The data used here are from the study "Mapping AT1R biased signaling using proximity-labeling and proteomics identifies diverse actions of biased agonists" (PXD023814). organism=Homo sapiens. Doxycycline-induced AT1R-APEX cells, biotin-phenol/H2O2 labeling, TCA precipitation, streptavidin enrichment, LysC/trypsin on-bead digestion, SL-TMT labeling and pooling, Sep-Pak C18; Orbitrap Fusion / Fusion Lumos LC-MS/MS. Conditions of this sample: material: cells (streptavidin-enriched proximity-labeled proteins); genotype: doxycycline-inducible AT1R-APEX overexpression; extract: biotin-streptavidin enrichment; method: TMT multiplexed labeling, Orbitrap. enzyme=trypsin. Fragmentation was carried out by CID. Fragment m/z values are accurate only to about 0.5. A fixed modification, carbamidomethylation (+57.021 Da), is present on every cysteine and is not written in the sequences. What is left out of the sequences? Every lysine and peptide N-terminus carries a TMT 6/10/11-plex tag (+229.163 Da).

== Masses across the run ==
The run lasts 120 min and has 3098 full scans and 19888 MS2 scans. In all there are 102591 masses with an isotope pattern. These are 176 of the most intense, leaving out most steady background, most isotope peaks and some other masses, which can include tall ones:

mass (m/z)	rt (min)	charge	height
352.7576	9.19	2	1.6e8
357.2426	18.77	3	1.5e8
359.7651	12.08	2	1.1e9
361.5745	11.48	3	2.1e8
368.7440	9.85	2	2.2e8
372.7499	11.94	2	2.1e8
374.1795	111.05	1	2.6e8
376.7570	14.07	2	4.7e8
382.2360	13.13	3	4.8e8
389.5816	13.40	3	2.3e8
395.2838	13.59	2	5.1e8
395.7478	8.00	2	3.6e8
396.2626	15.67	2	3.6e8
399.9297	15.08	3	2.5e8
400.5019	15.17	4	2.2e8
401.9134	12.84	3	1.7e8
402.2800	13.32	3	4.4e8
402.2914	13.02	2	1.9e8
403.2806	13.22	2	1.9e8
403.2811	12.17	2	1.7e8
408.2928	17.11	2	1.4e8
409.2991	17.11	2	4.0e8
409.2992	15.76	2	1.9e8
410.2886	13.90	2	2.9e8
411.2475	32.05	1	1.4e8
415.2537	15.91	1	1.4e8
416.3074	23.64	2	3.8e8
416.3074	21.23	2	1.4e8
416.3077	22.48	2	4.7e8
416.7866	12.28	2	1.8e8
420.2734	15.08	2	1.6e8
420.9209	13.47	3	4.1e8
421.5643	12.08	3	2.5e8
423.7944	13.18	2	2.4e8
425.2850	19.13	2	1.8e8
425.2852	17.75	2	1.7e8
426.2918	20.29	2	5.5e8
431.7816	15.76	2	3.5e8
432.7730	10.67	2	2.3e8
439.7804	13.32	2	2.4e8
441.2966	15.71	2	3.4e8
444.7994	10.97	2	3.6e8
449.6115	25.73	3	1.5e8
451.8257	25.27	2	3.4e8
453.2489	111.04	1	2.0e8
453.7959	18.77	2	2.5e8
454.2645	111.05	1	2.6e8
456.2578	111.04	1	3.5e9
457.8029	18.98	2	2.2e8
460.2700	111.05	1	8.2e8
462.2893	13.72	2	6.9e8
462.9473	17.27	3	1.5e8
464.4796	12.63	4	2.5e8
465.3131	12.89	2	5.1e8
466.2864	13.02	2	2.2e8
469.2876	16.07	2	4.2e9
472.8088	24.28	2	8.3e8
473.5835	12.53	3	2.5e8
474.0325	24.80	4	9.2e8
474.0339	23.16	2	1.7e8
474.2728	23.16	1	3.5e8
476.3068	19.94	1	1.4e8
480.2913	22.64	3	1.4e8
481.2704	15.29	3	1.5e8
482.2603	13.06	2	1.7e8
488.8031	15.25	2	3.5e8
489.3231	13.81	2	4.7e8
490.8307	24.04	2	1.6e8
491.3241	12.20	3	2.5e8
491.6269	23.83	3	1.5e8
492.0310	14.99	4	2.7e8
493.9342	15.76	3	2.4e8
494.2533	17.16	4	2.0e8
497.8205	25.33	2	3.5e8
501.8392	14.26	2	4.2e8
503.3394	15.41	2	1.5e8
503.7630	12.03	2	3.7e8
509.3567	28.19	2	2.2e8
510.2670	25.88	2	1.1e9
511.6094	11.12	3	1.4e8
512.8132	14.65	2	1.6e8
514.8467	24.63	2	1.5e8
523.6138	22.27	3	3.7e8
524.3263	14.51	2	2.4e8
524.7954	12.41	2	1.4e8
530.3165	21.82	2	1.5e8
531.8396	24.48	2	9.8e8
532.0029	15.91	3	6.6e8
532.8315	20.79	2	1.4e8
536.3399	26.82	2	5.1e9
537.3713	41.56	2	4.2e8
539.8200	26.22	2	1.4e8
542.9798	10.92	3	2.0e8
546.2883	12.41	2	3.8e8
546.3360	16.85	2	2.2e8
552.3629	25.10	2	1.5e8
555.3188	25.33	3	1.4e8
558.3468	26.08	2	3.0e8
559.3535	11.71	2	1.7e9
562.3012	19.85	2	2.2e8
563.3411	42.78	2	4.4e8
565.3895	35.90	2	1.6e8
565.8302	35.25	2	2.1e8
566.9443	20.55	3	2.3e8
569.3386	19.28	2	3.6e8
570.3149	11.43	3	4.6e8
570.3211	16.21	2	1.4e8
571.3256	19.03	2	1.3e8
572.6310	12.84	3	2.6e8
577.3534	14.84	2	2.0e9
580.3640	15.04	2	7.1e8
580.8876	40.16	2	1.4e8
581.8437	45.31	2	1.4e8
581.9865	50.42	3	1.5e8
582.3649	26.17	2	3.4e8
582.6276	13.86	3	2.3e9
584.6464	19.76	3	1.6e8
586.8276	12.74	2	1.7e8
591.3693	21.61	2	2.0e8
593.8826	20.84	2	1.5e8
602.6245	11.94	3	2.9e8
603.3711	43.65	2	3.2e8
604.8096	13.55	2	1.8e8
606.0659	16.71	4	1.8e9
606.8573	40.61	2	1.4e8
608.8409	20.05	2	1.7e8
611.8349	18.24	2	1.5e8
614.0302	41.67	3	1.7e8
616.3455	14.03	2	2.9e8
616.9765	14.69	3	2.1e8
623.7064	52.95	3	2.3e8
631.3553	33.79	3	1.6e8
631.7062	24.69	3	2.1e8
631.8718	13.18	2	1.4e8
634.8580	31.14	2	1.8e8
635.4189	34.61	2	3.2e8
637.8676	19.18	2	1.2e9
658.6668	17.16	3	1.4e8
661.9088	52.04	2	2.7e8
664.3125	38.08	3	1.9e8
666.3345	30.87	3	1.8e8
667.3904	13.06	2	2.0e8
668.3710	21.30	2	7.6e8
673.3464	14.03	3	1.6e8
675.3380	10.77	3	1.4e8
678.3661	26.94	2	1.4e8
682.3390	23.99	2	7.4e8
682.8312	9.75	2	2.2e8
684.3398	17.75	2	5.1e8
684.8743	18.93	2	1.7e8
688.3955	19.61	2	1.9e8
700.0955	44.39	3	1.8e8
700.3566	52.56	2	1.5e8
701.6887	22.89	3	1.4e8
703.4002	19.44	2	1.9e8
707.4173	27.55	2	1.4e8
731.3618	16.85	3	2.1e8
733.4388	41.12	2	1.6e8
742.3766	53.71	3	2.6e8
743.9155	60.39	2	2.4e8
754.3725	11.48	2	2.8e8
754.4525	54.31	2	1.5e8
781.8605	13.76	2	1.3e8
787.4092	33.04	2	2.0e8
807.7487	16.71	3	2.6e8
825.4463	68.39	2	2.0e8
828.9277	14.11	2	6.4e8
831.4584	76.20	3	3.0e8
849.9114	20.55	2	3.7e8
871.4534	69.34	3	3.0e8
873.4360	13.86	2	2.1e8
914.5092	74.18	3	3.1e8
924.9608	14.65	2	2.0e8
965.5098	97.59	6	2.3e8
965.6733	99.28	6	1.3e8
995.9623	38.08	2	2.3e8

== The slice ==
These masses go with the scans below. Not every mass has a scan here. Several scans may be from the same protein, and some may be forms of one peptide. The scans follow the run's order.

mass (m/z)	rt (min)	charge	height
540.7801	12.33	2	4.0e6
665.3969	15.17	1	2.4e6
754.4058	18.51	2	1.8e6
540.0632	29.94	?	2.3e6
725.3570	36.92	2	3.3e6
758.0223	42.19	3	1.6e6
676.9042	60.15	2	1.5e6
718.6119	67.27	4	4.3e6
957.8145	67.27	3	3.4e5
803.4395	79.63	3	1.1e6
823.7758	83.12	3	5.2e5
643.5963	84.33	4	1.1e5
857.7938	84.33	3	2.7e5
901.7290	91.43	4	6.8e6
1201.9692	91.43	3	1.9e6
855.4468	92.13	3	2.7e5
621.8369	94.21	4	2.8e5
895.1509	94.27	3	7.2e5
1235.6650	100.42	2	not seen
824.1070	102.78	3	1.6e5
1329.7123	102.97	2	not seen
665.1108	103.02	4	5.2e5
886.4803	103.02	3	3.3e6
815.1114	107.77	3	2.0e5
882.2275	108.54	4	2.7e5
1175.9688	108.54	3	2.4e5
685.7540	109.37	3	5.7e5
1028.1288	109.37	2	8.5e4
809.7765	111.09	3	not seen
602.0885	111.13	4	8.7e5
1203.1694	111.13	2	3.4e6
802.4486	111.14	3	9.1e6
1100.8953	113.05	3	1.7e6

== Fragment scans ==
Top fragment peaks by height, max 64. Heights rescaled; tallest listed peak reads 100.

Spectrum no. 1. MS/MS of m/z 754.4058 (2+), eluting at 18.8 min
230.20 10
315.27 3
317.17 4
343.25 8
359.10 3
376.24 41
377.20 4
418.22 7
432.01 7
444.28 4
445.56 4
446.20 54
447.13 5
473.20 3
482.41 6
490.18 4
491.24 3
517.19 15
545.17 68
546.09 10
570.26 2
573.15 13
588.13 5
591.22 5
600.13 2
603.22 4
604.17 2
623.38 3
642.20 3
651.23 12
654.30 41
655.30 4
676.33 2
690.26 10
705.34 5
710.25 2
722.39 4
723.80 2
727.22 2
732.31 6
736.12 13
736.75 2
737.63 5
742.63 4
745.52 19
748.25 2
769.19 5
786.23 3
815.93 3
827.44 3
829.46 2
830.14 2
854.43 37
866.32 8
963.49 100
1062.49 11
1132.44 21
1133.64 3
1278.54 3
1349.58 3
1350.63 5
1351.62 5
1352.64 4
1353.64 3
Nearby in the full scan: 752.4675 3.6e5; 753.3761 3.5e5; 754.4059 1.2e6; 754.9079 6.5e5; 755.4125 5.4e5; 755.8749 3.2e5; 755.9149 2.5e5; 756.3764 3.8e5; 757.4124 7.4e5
Ion assignments: 376.24: y1 +K | 491.24: y2 +D | 654.30: y3 +Y | 866.32: y5 +PD | 963.49: y6 +P | 1062.49: y7 +V | 317.17: b1 +S | 446.20: b2 +E | 545.17: b3 +V | 642.20: b4 +P | 854.43: b6 +PD | 1132.44: b8 +YD | 359.10: y1-NH3 | 418.22: a2 | 517.19: a3 | 745.52: p-H2O 2+ | 377.20: y1 M+1 | 447.13: b2 M+1 | 546.09: b3 M+1 | 655.30: y3 M+1 | 1133.64: b8 M+1
Proposed peptides:
1. SEVPPDYDK (0.99)

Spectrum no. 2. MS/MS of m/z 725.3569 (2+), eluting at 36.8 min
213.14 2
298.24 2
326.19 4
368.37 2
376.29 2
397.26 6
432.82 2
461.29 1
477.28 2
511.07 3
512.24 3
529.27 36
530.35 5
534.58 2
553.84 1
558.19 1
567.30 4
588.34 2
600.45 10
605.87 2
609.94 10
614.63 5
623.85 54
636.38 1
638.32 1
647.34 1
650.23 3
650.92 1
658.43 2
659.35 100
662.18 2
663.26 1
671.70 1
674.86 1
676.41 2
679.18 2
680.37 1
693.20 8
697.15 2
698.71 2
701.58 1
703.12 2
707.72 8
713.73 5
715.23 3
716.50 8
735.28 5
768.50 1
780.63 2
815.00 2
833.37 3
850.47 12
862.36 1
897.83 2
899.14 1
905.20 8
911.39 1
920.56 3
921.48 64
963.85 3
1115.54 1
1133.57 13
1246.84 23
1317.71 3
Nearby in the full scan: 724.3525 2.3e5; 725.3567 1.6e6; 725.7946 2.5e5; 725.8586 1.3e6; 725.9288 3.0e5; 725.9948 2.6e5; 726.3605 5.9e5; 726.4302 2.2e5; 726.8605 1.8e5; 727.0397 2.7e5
Ion assignments: 529.27: y5 | 600.45: y6 +A | 715.23: y7 +D | 735.28: b4 | 850.47: b5 +D | 921.48: b6 +A | 1133.57: b8 +PD | 1246.84: b9 +I | 1317.71: b10 +A | 512.24: y5-NH3 | 833.37: b5-NH3 | 716.50: p-H2O 2+ | 530.35: y5 M+1
Proposed peptides:
1. LDNYDAPDIAN (0.99)

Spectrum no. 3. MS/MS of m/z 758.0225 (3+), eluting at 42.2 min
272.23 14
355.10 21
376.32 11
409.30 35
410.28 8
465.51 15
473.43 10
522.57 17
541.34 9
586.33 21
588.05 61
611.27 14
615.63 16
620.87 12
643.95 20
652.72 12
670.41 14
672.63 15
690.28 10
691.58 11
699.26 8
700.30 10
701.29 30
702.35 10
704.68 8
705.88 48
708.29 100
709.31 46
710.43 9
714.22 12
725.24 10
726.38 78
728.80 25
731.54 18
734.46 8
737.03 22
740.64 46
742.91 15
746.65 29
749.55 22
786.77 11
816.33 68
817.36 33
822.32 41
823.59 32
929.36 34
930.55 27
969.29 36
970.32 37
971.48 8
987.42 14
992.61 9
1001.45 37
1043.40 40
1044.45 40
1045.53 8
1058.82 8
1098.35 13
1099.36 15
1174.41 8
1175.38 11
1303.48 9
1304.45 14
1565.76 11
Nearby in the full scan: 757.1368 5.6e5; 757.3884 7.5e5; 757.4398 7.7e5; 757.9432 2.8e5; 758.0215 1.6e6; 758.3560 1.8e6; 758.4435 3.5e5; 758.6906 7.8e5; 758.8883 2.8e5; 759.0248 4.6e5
Ion assignments: 272.23: y2 +PR | 409.30: y3 +H | 611.27: y5 +SD | 708.29: y6 +P | 822.32: y7 +N | 969.29: y8 +F | 1098.35: y9 +E | 615.63: y10 2+ +M | 672.63: y11 2+ +N | 728.80: y12 2+ +L | 786.77: y13 2+ +D | 473.43: b2 +EN | 586.33: b3 +I | 701.29: b4 +D | 816.33: b5 +D | 929.36: b6 +L | 1043.40: b7 +N | 1174.41: b8 +M | 588.05: b8 2+ | 1303.48: b9 +E | 652.72: b9 2+ | 690.28: y6-H2O | 410.28: y3 M+1 | 702.35: b4 M+1 | 709.31: y6 M+1 | 817.36: b5 M+1
Proposed peptides:
1. ENIDDLNMEFNPSDHPR (0.99)

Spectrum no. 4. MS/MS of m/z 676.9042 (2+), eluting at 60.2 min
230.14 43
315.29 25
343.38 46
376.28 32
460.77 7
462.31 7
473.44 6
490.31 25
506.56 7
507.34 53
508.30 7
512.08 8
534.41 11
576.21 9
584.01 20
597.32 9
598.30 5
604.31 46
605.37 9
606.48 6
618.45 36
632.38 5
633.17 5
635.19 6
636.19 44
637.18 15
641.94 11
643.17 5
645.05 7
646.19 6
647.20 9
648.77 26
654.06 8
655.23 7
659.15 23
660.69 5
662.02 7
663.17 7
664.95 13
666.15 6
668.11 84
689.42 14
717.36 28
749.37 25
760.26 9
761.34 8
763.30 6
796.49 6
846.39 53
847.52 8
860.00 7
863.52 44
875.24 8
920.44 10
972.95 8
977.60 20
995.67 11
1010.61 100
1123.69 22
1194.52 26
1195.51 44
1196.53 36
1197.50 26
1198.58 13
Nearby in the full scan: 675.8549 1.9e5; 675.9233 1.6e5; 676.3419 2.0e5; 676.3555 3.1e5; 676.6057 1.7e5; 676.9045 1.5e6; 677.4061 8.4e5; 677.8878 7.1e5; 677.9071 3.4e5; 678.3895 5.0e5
Ion assignments: 376.28: y1 +K | 507.34: y2 +M | 636.19: y3 +E | 749.37: y4 +I | 863.52: y5 +N | 1010.61: y6 +F | 343.38: b1 +I | 490.31: b2 +F | 604.31: b3 +N | 717.36: b4 +I | 846.39: b5 +E | 977.60: b6 +M | 315.29: a1 | 462.31: a2 | 576.21: a3 | 689.42: a4 | 668.11: p-H2O 2+ | 508.30: y2 M+1 | 605.37: b3 M+1 | 637.18: y3 M+1 | 847.52: b5 M+1
Proposed peptides:
1. IFNIEMK (0.99)

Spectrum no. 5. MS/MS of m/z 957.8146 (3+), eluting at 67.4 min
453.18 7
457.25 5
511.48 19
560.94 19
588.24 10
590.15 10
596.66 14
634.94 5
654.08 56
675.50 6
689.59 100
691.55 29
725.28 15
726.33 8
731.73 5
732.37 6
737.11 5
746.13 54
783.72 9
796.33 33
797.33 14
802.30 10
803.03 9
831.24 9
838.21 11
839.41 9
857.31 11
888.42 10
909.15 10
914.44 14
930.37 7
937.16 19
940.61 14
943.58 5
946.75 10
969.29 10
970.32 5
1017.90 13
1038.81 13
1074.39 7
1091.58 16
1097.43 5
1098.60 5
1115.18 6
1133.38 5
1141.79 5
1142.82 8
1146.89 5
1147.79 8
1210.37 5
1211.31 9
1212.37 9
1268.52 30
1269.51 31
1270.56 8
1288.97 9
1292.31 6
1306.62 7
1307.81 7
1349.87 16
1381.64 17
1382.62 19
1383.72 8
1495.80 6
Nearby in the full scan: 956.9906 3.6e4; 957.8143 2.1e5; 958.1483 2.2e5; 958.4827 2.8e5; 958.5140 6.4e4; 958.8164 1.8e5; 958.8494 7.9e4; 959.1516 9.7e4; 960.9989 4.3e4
Ion assignments: 453.18: y3 +YDR | 590.15: y4 +H | 838.21: y6 +FT | 969.29: y7 +M | 1097.43: y8 +Q | 1211.31: y9 +N | 1268.52: y10 +G | 634.94: y10 2+ | 1381.64: y11 +L | 691.55: y11 2+ | 783.72: y13 2+ +AI | 1038.81: y18 2+ | 1142.82: y20 2+ +HA | 457.25: b2 +NL | 588.24: b3 +M | 725.28: b4 +H | 796.33: b5 +A | 511.48: b7 2+ +PQ | 596.66: b9 2+ +VA | 1306.62: b10 +D | 654.08: b10 2+ | 689.59: b11 2+ +A | 746.13: b12 2+ +I | 802.30: b13 2+ +L | 831.24: b14 2+ +G | 888.42: b15 2+ +N | 1017.90: b17 2+ +QM | 1141.79: b19 2+ +FT | 1210.37: b20 2+ +H | 560.94: b8 2+ or y14 3+ | 726.33: b4 M+1 | 797.33: b5 M+1 | 970.32: y7 M+1 | 1212.37: y9 M+1 | 1307.81: b10 M+1
Proposed peptides:
1. NLMHAPQVADAILGNQMFTHYDR (0.99)

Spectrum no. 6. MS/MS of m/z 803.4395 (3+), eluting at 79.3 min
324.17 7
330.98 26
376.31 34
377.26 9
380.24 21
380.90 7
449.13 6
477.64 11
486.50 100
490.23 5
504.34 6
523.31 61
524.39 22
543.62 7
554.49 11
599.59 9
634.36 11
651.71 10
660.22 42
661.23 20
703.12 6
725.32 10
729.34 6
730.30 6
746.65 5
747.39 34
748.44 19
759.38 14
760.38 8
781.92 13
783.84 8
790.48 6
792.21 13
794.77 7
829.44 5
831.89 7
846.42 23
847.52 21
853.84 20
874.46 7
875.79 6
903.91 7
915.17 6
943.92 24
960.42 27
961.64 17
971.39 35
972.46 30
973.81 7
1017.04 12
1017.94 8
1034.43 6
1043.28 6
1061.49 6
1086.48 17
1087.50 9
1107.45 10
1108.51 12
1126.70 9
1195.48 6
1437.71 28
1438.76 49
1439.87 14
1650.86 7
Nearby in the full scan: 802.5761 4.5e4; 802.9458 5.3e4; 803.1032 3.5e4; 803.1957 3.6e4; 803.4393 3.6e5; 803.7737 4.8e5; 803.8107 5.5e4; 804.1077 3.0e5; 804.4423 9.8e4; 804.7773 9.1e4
Ion assignments: 376.31: y1 +K | 523.31: y2 +F | 660.22: y3 +H | 759.38: y4 +V | 380.24: y4 2+ | 874.46: y5 +D | 971.39: y6 +P | 486.50: y6 2+ | 1086.48: y7 +D | 543.62: y7 2+ | 651.71: y9 2+ +SQ | 725.32: y10 2+ +F | 781.92: y11 2+ +N | 831.89: y12 2+ +V | 490.23: b2 +FL | 634.36: b4 +GS | 747.39: b5 +I | 846.42: b6 +V | 1107.45: b8 +NF | 1437.71: b11 +SQD | 943.92: b15 2+ | 729.34: b5-H2O | 829.44: b6-NH3 | 554.49: b8 2+ or y12 3+ | 960.42: b7 or y15 2+ | 377.26: y1 M+1 | 524.39: y2 M+1 | 661.23: y3 M+1 | 748.44: b5 M+1 | 760.38: y4 M+1 | 1087.50: y7 M+1
Proposed peptides:
1. FLGSIVNFSQDPDVHFK (0.99)

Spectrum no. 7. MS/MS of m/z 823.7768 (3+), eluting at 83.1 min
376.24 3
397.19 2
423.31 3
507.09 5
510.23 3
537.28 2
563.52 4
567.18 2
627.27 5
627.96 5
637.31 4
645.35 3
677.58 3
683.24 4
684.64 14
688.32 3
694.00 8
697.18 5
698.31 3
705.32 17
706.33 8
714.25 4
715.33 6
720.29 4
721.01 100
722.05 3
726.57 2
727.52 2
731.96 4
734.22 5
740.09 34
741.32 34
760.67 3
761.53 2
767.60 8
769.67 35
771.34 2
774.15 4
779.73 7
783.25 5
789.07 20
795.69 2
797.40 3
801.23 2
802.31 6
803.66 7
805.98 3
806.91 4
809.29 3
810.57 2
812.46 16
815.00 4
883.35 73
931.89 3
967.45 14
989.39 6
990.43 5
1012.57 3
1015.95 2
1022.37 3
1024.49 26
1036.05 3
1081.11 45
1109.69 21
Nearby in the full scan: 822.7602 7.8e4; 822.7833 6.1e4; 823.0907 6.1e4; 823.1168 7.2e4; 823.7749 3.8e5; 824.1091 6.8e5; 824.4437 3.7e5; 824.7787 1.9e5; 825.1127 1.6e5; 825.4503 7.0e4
Ion assignments: 423.31: y4 | 537.28: y5 +N | 705.32: y7 +PA | 989.39: y10 +GIN | 771.34: b4 | 1012.57: b6 +LQ | 684.64: b9 2+ +LQN | 741.32: b10 2+ +L | 769.67: b11 2+ +G | 883.35: b13 2+ +IN | 967.45: b15 2+ +PA | 1024.49: b16 2+ +N | 706.33: y7 M+1
Proposed peptides:
1. FQEHLQLQNLGINPANIGFS (0.99)

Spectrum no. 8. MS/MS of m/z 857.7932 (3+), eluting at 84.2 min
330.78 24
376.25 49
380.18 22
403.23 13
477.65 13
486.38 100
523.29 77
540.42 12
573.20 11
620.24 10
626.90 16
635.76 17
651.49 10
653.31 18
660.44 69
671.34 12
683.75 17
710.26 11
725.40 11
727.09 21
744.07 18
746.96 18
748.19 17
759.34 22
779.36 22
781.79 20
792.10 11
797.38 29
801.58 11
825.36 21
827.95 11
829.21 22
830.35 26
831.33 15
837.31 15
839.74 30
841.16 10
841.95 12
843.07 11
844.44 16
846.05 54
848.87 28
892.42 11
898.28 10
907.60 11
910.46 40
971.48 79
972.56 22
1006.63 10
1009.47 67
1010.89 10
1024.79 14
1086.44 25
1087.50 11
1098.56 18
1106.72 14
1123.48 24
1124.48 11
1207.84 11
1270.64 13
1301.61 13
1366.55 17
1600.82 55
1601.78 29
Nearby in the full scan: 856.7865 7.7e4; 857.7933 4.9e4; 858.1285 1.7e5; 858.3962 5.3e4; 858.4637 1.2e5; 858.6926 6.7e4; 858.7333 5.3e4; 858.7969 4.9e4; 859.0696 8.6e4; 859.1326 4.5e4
Compared with scan 6, this peptide measures about 163.06 Da heavier. Recurring here: that scan's y3, y4, y4 2+, y6, y6 2+, y7, y9 2+ and y11 2+. Moved by the same mass: that scan's b2 to 653.31 (b3 here), b4 to 797.38 (b5 here), b5 to 910.46 (b6 here), b6 to 1009.47 (b7 here), b8 to 1270.64 (b9 here).
Ion assignments: 376.25: y1 +K | 523.29: y2 +F | 660.44: y3 +H | 330.78: y3 2+ | 759.34: y4 +V | 380.18: y4 2+ | 971.48: y6 +PD | 486.38: y6 2+ | 1086.44: y7 +D | 1301.61: y9 +SQ | 651.49: y9 2+ | 781.79: y11 2+ +NF | 727.09: y17 3+ | 540.42: b2 +YF | 653.31: b3 +L | 710.26: b4 +G | 797.38: b5 +S | 910.46: b6 +I | 1009.47: b7 +V | 1123.48: b8 +N | 1270.64: b9 +F | 635.76: b9 2+ | 1600.82: b12 +SQD | 1098.56: b17 2+ | 779.36: b5-H2O | 892.42: b6-H2O | 626.90: b9-H2O 2+ | 792.10: b12-H2O 2+ | 972.56: y6 M+1 | 1087.50: y7 M+1 | 1124.48: b8 M+1 | 1601.78: b12 M+1
Proposed peptides:
1. YFLGSIVNFSQDPDVHFK (0.99)

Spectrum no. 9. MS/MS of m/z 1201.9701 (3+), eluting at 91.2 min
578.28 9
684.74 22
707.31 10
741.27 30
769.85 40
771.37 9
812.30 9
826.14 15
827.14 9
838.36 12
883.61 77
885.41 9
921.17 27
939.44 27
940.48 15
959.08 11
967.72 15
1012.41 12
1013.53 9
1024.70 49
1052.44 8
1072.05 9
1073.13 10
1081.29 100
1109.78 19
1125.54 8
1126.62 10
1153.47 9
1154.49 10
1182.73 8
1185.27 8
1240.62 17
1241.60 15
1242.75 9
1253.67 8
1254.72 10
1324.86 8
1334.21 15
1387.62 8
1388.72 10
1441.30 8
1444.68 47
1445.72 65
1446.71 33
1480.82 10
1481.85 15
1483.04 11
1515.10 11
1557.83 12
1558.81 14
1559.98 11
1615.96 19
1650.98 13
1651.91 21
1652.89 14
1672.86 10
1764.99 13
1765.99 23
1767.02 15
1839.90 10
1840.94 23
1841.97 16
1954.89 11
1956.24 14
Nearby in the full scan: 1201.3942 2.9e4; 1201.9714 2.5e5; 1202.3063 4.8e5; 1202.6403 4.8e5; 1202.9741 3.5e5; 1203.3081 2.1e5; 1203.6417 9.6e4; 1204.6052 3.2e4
Relative to scan 7, the neutral mass is about 1134.58 Da heavier. Recurring here: that scan's b4, b6, b10 2+ and b11 2+. Moved by the same mass: scan 7's y4 to 1557.83 (y12 here), y7 to 1839.90 (y15 here).
Ion assignments: 578.28: y3 +SDK | 707.31: y4 +E | 838.36: y5 +M | 939.44: y6 +T | 1052.44: y7 +L | 1153.47: y8 +T | 1240.62: y9 +S | 1387.62: y10 +F | 1444.68: y11 +G | 1557.83: y12 +I | 1839.90: y15 +PAN | 771.37: b4 | 1012.41: b6 +LQ | 1125.54: b7 +L | 1253.67: b8 +Q | 1480.82: b10 +NL | 741.27: b10 2+ | 769.85: b11 2+ +G | 1650.98: b12 +I | 826.14: b12 2+ | 1764.99: b13 +N | 1182.73: b19 2+ | 940.48: y6 M+1 | 1013.53: b6 M+1 | 1241.60: y9 M+1
Proposed peptides:
1. FQEHLQLQNLGINPANIGFSTLTMESDK (0.99)

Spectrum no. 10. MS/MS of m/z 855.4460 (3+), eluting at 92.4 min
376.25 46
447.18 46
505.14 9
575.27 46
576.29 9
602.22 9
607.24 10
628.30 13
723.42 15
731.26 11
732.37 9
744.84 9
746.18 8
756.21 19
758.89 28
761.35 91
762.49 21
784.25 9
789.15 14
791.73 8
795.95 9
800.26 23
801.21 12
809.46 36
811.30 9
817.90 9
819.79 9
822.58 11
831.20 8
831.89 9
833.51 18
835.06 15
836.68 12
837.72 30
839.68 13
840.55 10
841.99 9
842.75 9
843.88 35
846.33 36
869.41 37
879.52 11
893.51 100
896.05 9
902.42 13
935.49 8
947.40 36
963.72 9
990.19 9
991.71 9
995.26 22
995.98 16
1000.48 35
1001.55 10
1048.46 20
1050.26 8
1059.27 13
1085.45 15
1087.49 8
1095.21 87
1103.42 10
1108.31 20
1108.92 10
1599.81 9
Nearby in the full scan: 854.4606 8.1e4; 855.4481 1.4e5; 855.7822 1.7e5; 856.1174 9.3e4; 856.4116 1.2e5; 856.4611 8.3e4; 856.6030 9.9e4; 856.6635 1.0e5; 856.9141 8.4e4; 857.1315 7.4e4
Ion assignments: 376.25: y1 +K | 447.18: y2 +A | 575.27: y3 +Q | 761.35: y4 +W | 947.40: y5 +W | 1048.46: y6 +T | 628.30: b4 | 756.21: b5 +Q | 869.41: b6 +I | 1000.48: b7 +M | 1087.49: b8 +S | 723.42: b11 2+ +QDD | 758.89: b12 2+ +A | 809.46: b13 2+ +T | 902.42: b14 2+ +W | 995.26: b15 2+ +W | 1059.27: b16 2+ +Q | 1095.21: b17 2+ +A | 800.26: b13-H2O 2+ | 893.51: b14-H2O 2+ | 576.29: y3 M+1 | 762.49: y4 M+1 | 1001.55: b7 M+1
Proposed peptides:
1. GDILQIMSQDDATWWQAK (0.99)

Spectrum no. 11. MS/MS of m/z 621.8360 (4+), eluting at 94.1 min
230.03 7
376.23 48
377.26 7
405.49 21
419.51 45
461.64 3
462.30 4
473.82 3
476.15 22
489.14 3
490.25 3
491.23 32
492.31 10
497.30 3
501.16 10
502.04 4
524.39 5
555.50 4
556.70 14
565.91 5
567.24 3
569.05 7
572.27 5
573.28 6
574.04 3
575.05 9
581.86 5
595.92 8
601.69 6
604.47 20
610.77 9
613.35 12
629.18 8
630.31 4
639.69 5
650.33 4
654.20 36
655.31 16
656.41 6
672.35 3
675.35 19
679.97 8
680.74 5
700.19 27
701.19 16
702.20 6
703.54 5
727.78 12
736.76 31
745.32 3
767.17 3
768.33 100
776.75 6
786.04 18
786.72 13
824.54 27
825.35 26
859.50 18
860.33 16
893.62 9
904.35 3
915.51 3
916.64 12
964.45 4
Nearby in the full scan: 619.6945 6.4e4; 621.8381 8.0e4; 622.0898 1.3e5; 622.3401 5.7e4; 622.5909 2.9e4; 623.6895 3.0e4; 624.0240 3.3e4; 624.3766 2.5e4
Ion assignments: 376.23: y1 +K | 491.23: y2 +D | 654.20: y3 +Y | 675.35: y9 2+ | 768.33: y10 2+ +W | 824.54: y11 2+ +L | 501.16: b3 +AAE | 629.18: b4 +Q | 700.19: b5 +A | 419.51: b6 2+ +H | 476.15: b7 2+ +L | 604.47: b9 2+ +WA | 679.97: b10 2+ +E(+21.98) | 736.76: b11 2+ +L | 786.04: b12 2+ +V | 859.50: b13 2+ +F | 727.78: b11-NH3 2+ or b11-H2O 2+ | 377.26: y1 M+1 | 492.31: y2 M+1 | 502.04: b3 M+1 | 630.31: b4 M+1 | 655.31: y3 M+1 | 701.19: b5 M+1
Proposed peptides:
1. AAEQAHLWAELVFLYDK + a sodium ion in place of a proton (+21.982 Da) (site open) (0.90)

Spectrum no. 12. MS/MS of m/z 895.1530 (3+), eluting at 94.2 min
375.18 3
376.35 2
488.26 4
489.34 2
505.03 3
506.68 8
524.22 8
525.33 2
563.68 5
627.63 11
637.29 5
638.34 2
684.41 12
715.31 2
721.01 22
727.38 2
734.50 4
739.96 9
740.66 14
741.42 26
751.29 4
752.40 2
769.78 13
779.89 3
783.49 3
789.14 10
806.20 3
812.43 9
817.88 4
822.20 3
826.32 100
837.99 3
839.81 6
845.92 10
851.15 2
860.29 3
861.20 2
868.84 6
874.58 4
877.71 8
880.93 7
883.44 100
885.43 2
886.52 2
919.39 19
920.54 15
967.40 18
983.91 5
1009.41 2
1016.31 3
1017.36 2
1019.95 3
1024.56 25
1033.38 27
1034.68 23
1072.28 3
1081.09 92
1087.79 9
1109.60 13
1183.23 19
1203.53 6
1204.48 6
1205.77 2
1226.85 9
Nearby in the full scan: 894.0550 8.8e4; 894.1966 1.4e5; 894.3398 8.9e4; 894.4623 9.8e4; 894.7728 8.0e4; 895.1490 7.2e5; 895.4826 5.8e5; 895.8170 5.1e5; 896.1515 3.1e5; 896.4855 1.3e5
Relative to scan 7, this peptide measures about 214.13 Da heavier. The peaks in common include that scan's b9 2+, b11 2+, b13 2+ and b15 2+. Shifted by that mass: that scan's y4 to 637.29 (y6 here), y5 to 751.29 (y7 here), y7 to 919.39 (y9 here), y10 to 1203.53 (y12 here).
Ion assignments: 524.22: y5 | 637.29: y6 +I | 751.29: y7 +N | 919.39: y9 +PA | 1033.38: y10 +N | 1203.53: y12 +GI | 627.63: b8 2+ | 684.41: b9 2+ +N | 769.78: b11 2+ +LG | 826.32: b12 2+ +I | 883.44: b13 2+ +N | 967.40: b15 2+ +PA | 1109.60: b18 2+ +NIG | 488.26: b2-NH3 | 525.33: y5 M+1 | 638.34: y6 M+1 | 752.40: y7 M+1 | 1204.48: y12 M+1
Proposed peptides:
1. FQEHLQLQNLGINPANIGFSTL (0.99)

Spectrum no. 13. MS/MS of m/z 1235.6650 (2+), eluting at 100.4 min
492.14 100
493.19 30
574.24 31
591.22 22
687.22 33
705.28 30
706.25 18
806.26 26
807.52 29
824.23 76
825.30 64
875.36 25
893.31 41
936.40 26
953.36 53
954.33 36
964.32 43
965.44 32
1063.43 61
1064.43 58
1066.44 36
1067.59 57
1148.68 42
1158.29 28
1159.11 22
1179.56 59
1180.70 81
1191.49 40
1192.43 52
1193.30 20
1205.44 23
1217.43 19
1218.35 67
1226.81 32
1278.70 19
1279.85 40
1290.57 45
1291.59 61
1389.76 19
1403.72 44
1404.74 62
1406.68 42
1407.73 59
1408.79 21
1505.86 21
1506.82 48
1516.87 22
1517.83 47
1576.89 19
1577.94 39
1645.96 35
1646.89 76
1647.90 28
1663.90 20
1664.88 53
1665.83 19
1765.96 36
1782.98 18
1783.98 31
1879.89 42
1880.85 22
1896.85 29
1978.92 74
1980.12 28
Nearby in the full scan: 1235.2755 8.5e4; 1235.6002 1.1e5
Ion assignments: 574.24: y5 | 687.22: y6 +I | 824.23: y7 +H | 953.36: y8 +E | 1066.44: y9 +I | 1179.56: y10 +L | 1278.70: y11 +V | 1407.73: y12 +Q(+0.98) | 1506.82: y13 +V | 1577.94: y14 +A | 1664.88: y15 +S | 1765.96: y16 +T | 1879.89: y17 +N | 1978.92: y18 +V | 492.14: b2 +FD | 591.22: b3 +V | 705.28: b4 +N | 806.26: b5 +T | 893.31: b6 +S | 964.32: b7 +A | 1063.43: b8 +V | 1192.43: b9 +Q(+0.98) | 1291.59: b10 +V | 1404.74: b11 +L | 1517.83: b12 +I | 1646.89: b13 +E | 1783.98: b14 +H | 1896.85: b15 +I | 1148.68: b19 2+ | 1389.76: y12-H2O | 875.36: b6-H2O | 936.40: a7 or y8-NH3 | 1226.81: p-H2O 2+ | 493.19: b2 M+1 | 706.25: b4 M+1 | 954.33: y8 M+1 | 965.44: b7 M+1 | 1193.30: b9 M+1 | 1408.79: y12 M+1 | 1647.90: b13 M+1 | 1665.83: y15 M+1 | 1880.85: y17 M+1
Proposed peptides:
1. FDVNTSAVQ(+0.98)VLIEHIGNLDR (0.75)
2. FDVN(+0.98)TSAVQVLIEHIGNLDR (0.05)
The peaks do not settle the modification site.

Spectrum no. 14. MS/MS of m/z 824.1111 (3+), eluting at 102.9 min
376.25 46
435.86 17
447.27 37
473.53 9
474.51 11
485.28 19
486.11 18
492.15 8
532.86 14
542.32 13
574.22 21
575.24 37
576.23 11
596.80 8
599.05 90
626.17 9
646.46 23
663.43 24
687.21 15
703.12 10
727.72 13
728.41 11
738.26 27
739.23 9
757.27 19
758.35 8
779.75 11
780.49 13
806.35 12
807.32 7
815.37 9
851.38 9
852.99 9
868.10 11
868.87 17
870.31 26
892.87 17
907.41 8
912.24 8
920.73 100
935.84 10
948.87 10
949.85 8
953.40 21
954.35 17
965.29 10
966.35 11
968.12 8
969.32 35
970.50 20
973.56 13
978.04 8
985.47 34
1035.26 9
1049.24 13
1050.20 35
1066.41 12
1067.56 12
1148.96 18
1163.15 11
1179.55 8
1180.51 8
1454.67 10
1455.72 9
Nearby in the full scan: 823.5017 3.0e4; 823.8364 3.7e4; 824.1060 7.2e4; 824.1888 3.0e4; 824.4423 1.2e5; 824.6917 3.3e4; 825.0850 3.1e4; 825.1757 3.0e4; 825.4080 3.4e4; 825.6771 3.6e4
Ion assignments: 574.22: y5 | 687.21: y6 +I | 953.40: y8 +EH | 1066.41: y9 +I | 1179.55: y10 +L | 492.15: b2 +FD | 965.29: b7 | 596.80: b9 2+ +VQ | 646.46: b10 2+ +V | 703.12: b11 2+ +L | 892.87: b14 2+ +IEH | 948.87: b15 2+ +I | 1148.96: b19 2+ | 806.35: y7-H2O
Proposed peptides:
1. FDVN(+0.98)TSAVQVLIEHIGNLDR (0.65)

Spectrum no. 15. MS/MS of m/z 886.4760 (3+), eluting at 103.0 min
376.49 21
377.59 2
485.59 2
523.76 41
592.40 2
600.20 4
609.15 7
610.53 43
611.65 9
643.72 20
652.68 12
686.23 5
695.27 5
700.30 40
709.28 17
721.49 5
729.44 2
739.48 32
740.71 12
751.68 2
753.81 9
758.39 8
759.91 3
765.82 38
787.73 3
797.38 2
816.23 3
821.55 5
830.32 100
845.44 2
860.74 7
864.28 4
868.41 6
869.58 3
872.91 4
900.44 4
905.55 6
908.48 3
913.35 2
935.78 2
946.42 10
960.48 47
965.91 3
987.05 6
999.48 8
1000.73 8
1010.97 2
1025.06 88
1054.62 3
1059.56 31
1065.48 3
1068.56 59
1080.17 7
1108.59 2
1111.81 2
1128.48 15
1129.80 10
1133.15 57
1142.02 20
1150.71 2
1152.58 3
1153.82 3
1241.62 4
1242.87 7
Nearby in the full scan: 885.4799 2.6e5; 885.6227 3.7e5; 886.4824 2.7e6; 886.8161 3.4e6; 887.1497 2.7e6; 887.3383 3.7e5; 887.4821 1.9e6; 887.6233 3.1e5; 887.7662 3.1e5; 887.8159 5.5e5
Ion assignments: 376.49: y1 +K | 523.76: y2 +F | 610.53: y3 +S | 739.48: y4 +E | 999.48: y6 +LF | 1128.48: y7 +E | 1133.15: y17 2+ | 900.44: b5 | 652.68: b9 2+ | 709.28: b10 2+ +L | 765.82: b11 2+ +I | 830.32: b12 2+ +E | 960.48: b14 2+ +LF | 1142.02: b17 2+ +ESF | 592.40: y3-H2O | 377.59: y1 M+1 | 611.65: y3 M+1
Proposed peptides:
1. YHEQLSTQSLIELFESFK (0.99)

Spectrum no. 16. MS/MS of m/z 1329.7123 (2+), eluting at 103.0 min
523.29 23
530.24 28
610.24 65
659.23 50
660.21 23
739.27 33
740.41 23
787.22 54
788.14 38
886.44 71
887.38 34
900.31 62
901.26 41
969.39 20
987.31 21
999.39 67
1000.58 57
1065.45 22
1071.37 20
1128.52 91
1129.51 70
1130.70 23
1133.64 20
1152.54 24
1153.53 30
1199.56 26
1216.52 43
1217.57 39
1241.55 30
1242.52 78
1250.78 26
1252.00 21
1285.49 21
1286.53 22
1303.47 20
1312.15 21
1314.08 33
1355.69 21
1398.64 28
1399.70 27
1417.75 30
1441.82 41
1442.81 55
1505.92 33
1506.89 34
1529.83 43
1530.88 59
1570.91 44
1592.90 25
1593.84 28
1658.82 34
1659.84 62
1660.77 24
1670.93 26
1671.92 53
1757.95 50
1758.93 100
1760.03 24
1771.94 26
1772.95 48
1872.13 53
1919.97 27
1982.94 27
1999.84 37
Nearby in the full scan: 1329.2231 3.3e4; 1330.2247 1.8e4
Against scan 15, this peptide measures about 1.00 Da heavier. The peaks in common include that scan's b5, y2, y3, y4, y6, y7 and y17 2+.
Ion assignments: 523.29: y2 +FK | 610.24: y3 +S | 739.27: y4 +E | 886.44: y5 +F | 999.39: y6 +L | 1128.52: y7 +E | 1241.55: y8 +I | 1441.82: y10 +SL | 1570.91: y11 +Q(+0.98) | 1671.92: y12 +T | 1758.93: y13 +S | 1872.13: y14 +L | 1999.84: y15 +Q | 1065.45: y16 2+ +E | 1133.64: y17 2+ +H | 530.24: b2 +YH | 659.23: b3 +E | 787.22: b4 +Q | 900.31: b5 +L | 987.31: b6 +S | 1417.75: b10 | 1530.88: b11 +I | 1659.84: b12 +E | 1772.95: b13 +L | 1919.97: b14 +F | 1982.94: y15-NH3 | 969.39: b6-H2O | 1071.37: b7-NH3 | 1199.56: b8-H2O | 1286.53: b9-H2O | 660.21: b3 M+1 | 887.38: y5 M+1 | 901.26: b5 M+1 | 1129.51: y7 M+1 | 1660.77: b12 M+1 | 1760.03: y13 M+1
Proposed peptides:
1. YHEQLSTQ(+0.98)SLIELFESFK (0.70)
2. YHEQLSTQSLIELFESFK as its M+1 isotope (0.20)
Either deamidation, or the instrument picked a heavier isotope.

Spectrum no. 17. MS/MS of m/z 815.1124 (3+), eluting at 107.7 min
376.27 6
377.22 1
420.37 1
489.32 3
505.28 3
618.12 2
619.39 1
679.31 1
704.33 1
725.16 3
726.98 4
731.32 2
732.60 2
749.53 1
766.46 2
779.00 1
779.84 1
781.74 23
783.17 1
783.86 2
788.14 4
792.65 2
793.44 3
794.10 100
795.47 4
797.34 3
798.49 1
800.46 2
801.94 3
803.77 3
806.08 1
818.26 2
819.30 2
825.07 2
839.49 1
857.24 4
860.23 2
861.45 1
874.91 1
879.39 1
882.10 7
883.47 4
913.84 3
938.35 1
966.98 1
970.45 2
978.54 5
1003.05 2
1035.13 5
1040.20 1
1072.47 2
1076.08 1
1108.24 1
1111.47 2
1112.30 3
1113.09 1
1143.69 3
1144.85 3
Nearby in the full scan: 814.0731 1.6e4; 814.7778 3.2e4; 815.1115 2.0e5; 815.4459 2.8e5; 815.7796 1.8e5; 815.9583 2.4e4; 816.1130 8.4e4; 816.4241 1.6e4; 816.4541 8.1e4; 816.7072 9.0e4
Ion assignments: 505.28: y2 +EK | 618.12: y3 +L | 731.32: y4 +L | 781.74: y11 2+ or b12 2+
Proposed peptides:
1. AFM(+15.99)TADLPNELIELLEK + a sodium ion in place of a proton (+21.982 Da) (site open) (0.90)

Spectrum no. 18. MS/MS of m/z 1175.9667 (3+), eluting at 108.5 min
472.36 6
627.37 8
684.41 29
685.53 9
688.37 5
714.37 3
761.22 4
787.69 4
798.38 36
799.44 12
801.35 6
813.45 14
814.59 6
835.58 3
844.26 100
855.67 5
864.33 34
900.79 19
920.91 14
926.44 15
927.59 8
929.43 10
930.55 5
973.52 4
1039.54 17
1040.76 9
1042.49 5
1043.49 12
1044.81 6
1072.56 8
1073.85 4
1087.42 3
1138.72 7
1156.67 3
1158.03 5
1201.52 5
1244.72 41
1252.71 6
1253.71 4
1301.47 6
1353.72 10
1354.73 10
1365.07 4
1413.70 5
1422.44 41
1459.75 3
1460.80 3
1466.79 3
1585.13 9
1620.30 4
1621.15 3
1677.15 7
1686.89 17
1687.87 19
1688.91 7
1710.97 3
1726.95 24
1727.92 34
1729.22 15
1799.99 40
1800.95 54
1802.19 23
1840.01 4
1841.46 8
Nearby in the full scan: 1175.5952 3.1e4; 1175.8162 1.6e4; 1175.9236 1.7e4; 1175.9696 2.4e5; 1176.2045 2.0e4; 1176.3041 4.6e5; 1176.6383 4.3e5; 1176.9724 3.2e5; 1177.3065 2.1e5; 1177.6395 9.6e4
Ion assignments: 472.36: y4 | 684.41: y6 +PD | 798.38: y7 +N | 926.44: y8 +Q | 1039.54: y9 +L | 1138.72: y10 +V | 1252.71: y11 +N | 1353.72: y12 +T | 1466.79: y13 +I | 1726.95: y15 +PY | 864.33: y15 2+ | 1840.01: y16 +I | 920.91: y16 2+ | 627.37: b4 | 714.37: b5 +S | 813.45: b6 +V | 973.52: b7 +C | 1072.56: b8 +V | 1201.52: b9 +E | 1459.75: b11 +EE | 1686.89: b13 +NI | 1799.99: b14 +I | 900.79: b14 2+ | 685.53: y6 M+1 | 799.44: y7 M+1 | 814.59: b6 M+1 | 927.59: y8 M+1 | 1253.71: y11 M+1 | 1354.73: y12 M+1 | 1460.80: b11 M+1 | 1687.87: b13 M+1 | 1800.95: b14 M+1
Proposed peptides:
1. GQVLSVCVEEENIIPYITNVLQNPDLALR (0.99)

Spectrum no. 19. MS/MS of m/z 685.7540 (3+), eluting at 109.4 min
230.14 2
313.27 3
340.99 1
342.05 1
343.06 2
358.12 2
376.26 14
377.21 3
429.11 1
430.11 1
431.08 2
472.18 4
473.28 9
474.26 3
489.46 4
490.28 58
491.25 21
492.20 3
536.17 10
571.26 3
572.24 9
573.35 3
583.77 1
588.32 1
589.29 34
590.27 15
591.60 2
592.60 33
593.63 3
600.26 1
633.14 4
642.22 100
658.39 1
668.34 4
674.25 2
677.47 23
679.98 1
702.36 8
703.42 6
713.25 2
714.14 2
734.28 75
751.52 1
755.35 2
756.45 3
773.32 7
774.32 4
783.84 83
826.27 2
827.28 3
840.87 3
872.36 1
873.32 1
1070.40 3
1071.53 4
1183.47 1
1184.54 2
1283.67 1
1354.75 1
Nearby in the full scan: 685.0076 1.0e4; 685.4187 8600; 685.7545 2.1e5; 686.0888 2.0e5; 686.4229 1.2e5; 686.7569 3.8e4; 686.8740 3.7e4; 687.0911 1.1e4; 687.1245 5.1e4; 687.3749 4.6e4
Ion assignments: 376.26: y1 +K | 490.28: y2 +N | 589.29: y3 +V | 702.36: y4 +L | 773.32: y5 +A | 600.26: b3 +EQL | 1070.40: b7 | 536.17: b7 2+ | 592.60: b8 2+ +L | 642.22: b9 2+ +V | 677.47: b10 2+ +A | 734.28: b11 2+ +L | 783.84: b12 2+ +V | 472.18: y2-H2O | 473.28: y2-NH3 | 571.26: y3-H2O | 756.45: y5-NH3 | 668.34: b10-H2O 2+ | 572.24: a3 or y3-NH3 | 377.21: y1 M+1 | 474.26: y2-NH3 M+1 | 491.25: y2 M+1 | 590.27: y3 M+1 | 774.32: y5 M+1
Proposed peptides:
1. EQLLLDELVALVNK (0.99)

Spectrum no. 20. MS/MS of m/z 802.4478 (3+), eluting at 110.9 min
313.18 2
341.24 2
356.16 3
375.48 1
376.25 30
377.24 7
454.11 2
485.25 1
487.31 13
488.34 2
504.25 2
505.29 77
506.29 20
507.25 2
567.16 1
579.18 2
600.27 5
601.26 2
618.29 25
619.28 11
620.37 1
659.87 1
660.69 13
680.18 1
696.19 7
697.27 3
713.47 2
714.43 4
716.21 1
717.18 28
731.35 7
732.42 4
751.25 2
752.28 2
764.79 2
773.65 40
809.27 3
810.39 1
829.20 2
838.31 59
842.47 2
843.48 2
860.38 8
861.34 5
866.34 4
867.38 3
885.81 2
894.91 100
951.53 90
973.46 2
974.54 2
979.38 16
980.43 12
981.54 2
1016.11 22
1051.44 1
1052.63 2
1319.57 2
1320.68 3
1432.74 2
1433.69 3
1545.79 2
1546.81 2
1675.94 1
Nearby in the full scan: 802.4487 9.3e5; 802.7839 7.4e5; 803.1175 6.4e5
Against scan 17, this peptide measures about 37.99 Da lighter. The peaks in common include scan 17's y2, y3 and y4.
Ion assignments: 376.25: y1 +K | 505.29: y2 +E | 618.29: y3 +L | 731.35: y4 +L | 860.38: y5 +E | 973.46: y6 +I | 487.31: y6 2+ | 579.18: b3 +AFM | 751.25: b5 +TA | 866.34: b6 +D | 979.38: b7 +L | 1319.57: b10 +PNE | 660.69: b10 2+ | 717.18: b11 2+ +L | 1545.79: b12 +I | 773.65: b12 2+ | 838.31: b13 2+ +E | 894.91: b14 2+ +L | 600.27: y3-H2O | 713.47: y4-H2O | 842.47: y5-H2O | 377.24: y1 M+1 | 506.29: y2 M+1 | 601.26: y3-H2O M+1 | 619.28: y3 M+1 | 732.42: y4 M+1 | 861.34: y5 M+1 | 980.43: b7 M+1 | 1546.81: b12 M+1
Proposed peptides:
1. AFMTADLPNELIELLEK (0.90)

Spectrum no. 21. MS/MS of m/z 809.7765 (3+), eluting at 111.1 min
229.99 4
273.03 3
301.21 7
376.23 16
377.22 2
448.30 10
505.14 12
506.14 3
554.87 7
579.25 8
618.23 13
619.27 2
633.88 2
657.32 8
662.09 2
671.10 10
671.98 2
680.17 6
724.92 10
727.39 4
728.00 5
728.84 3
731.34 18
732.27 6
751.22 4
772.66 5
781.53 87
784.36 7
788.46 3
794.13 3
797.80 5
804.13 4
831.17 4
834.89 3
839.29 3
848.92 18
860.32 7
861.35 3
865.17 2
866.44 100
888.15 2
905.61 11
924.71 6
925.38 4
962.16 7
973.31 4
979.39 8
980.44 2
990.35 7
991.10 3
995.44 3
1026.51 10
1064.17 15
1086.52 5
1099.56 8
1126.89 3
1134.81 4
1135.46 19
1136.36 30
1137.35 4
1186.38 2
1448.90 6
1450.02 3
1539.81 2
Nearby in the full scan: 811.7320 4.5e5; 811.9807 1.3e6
Compared with scan 17, the neutral mass is about 16.01 Da lighter. Recurring here: scan 17's y2, y3 and y4.
Ion assignments: 376.23: y1 +K | 505.14: y2 +E | 618.23: y3 +L | 731.34: y4 +L | 860.32: y5 +E | 1086.52: y7 +LI | 1448.90: y10 +PNE(+21.98) | 724.92: y10 2+ | 781.53: y11 2+ +L | 990.35: y15 2+ | 1064.17: y16 2+ +F | 301.21: b1 +A | 448.30: b2 +F | 579.25: b3 +M | 680.17: b4 +T | 751.22: b5 +A | 866.44: b6 +D | 979.39: b7 +L | 671.10: b10 2+ +PNE(+21.98) | 728.00: b11 2+ +L | 784.36: b12 2+ +I | 848.92: b13 2+ +E | 905.61: b14 2+ +L | 962.16: b15 2+ +L | 1026.51: b16 2+ +E | 273.03: a1 | 377.22: y1 M+1 | 506.14: y2 M+1 | 732.27: y4 M+1 | 861.35: y5 M+1 | 980.44: b7 M+1 | 1450.02: y10 M+1
Proposed peptides:
1. AFMTADLPNELIELLEK with a sodium ion in place of a proton (+21.982 Da); the site is not settled (0.90)

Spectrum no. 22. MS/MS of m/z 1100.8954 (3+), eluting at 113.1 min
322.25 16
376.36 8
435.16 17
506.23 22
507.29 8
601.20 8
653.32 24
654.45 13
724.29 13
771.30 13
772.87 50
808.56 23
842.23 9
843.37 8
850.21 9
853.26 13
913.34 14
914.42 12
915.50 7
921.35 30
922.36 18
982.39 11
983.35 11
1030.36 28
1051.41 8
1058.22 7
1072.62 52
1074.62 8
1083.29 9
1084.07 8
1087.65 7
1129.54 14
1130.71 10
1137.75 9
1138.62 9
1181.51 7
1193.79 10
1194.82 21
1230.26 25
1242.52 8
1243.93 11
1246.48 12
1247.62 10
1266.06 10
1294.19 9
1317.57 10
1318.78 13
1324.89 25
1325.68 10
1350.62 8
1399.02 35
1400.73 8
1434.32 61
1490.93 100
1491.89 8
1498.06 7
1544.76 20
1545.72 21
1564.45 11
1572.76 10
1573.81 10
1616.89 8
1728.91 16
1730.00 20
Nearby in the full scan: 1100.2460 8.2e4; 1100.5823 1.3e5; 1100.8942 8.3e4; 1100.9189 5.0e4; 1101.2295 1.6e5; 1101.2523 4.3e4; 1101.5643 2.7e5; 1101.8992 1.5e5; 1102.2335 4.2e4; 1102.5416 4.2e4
Against scan 2, this peptide measures about 1850.97 Da heavier. The peaks in common include that scan's b5, b6, b9 and b10.
Ion assignments: 322.25: y2 +FR | 435.16: y3 +I | 506.23: y4 +A | 653.32: y5 +F | 724.29: y6 +A | 853.26: y7 +E | 982.39: y8 +E | 1129.54: y9 +F | 1242.52: y10 +L | 1572.76: y13 +SNE | 850.21: b5 | 921.35: b6 +A | 1246.48: b9 +PDI | 1317.57: b10 +A | 1544.76: b12 +NI | 772.87: b12 2+ | 808.56: b13 2+ +A | 1728.91: b14 +I | 1030.36: b17 2+ +SNE | 1324.89: b22 2+ | 1181.51: y21-H2O 2+ | 507.29: y4 M+1 | 654.45: y5 M+1 | 922.36: b6 M+1 | 1130.71: y9 M+1 | 1247.62: b9 M+1 | 1545.72: b12 M+1 | 1573.81: y13 M+1 | 1730.00: b14 M+1
Proposed peptides:
1. LDNYDAPDIANIAISNELFEEAFAIFR (0.99)

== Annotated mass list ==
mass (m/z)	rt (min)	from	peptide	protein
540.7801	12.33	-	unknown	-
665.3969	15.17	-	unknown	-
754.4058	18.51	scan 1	SEVPPDYDK	CCNY
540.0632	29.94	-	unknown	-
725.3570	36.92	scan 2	LDNYDAPDIAN	CLTC
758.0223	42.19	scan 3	ENIDDLNMEFNPSDHPR	CCNY
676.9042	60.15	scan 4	IFNIEMK	CLTC (or a close relative)
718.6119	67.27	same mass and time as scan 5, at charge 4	NLMHAPQVADAILGNQMFTHYDR	CLTC
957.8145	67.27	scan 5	NLMHAPQVADAILGNQMFTHYDR	CLTC
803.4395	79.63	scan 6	FLGSIVNFSQDPDVHFK	CLTC
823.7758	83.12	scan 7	FQEHLQLQNLGINPANIGFS	CLTC
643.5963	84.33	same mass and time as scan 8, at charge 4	YFLGSIVNFSQDPDVHFK	CLTC
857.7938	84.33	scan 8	YFLGSIVNFSQDPDVHFK	CLTC
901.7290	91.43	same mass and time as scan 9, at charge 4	FQEHLQLQNLGINPANIGFSTLTMESDK	CLTC
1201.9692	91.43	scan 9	FQEHLQLQNLGINPANIGFSTLTMESDK	CLTC
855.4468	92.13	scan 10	GDILQIMSQDDATWWQAK	MPP7
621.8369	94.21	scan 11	AAEQAHLWAELVFLYDK with a sodium ion in place of a proton (+21.982 Da) (unlocalised)	CLTC (or a close relative)
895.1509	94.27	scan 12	FQEHLQLQNLGINPANIGFSTL	CLTC
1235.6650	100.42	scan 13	FDVNTSAVQ(+0.98)VLIEHIGNLDR (site uncertain)	CLTC
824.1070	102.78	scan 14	FDVN(+0.98)TSAVQVLIEHIGNLDR (uncertain)	CLTC, if the peptide is right
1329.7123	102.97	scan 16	YHEQLSTQ(+0.98)SLIELFESFK (uncertain)	CLTC
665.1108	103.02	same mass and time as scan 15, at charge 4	YHEQLSTQSLIELFESFK	CLTC
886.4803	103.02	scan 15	YHEQLSTQSLIELFESFK	CLTC
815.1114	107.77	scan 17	AFM(+15.99)TADLPNELIELLEK and a sodium ion in place of a proton (+21.982 Da), position not fixed by the fragments	CLTC (or a close relative)
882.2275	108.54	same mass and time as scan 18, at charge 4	GQVLSVCVEEENIIPYITNVLQNPDLALR	CLTC
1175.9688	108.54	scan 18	GQVLSVCVEEENIIPYITNVLQNPDLALR	CLTC
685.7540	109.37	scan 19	EQLLLDELVALVNK	EHBP1
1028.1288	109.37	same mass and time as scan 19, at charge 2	EQLLLDELVALVNK	EHBP1
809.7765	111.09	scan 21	AFMTADLPNELIELLEK with a sodium ion in place of a proton (+21.982 Da); the site is not settled	CLTC (or a close relative)
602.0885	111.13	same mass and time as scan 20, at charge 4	AFMTADLPNELIELLEK	CLTC (or a close relative)
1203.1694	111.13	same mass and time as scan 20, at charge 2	AFMTADLPNELIELLEK	CLTC (or a close relative)
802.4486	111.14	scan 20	AFMTADLPNELIELLEK	CLTC (or a close relative)
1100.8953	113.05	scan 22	LDNYDAPDIANIAISNELFEEAFAIFR	CLTC

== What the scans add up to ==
- Scans 1 and 3: 2 peptides of Cyclin-Y (CCNY, Q8ND76). These scans cover residues 48-64 and 155-163 of its 341 residues.
- Scans 2, 4, 5, 6, 7, 8, 9, 11, 12, 13, 15, 16, 17, 18, 20, 21 and 22: 14 peptides of Clathrin heavy chain 1 (CLTC, Q00610). These scans cover residues 9-36, 90-96, 322-350, 588-610, 689-706, 713-730, 994-1010, 1047-1073, 1075-1094 and 1351-1367 of its 1675 residues. 3 of the peptides could also come from a close relative. Scan 14 may belong here too.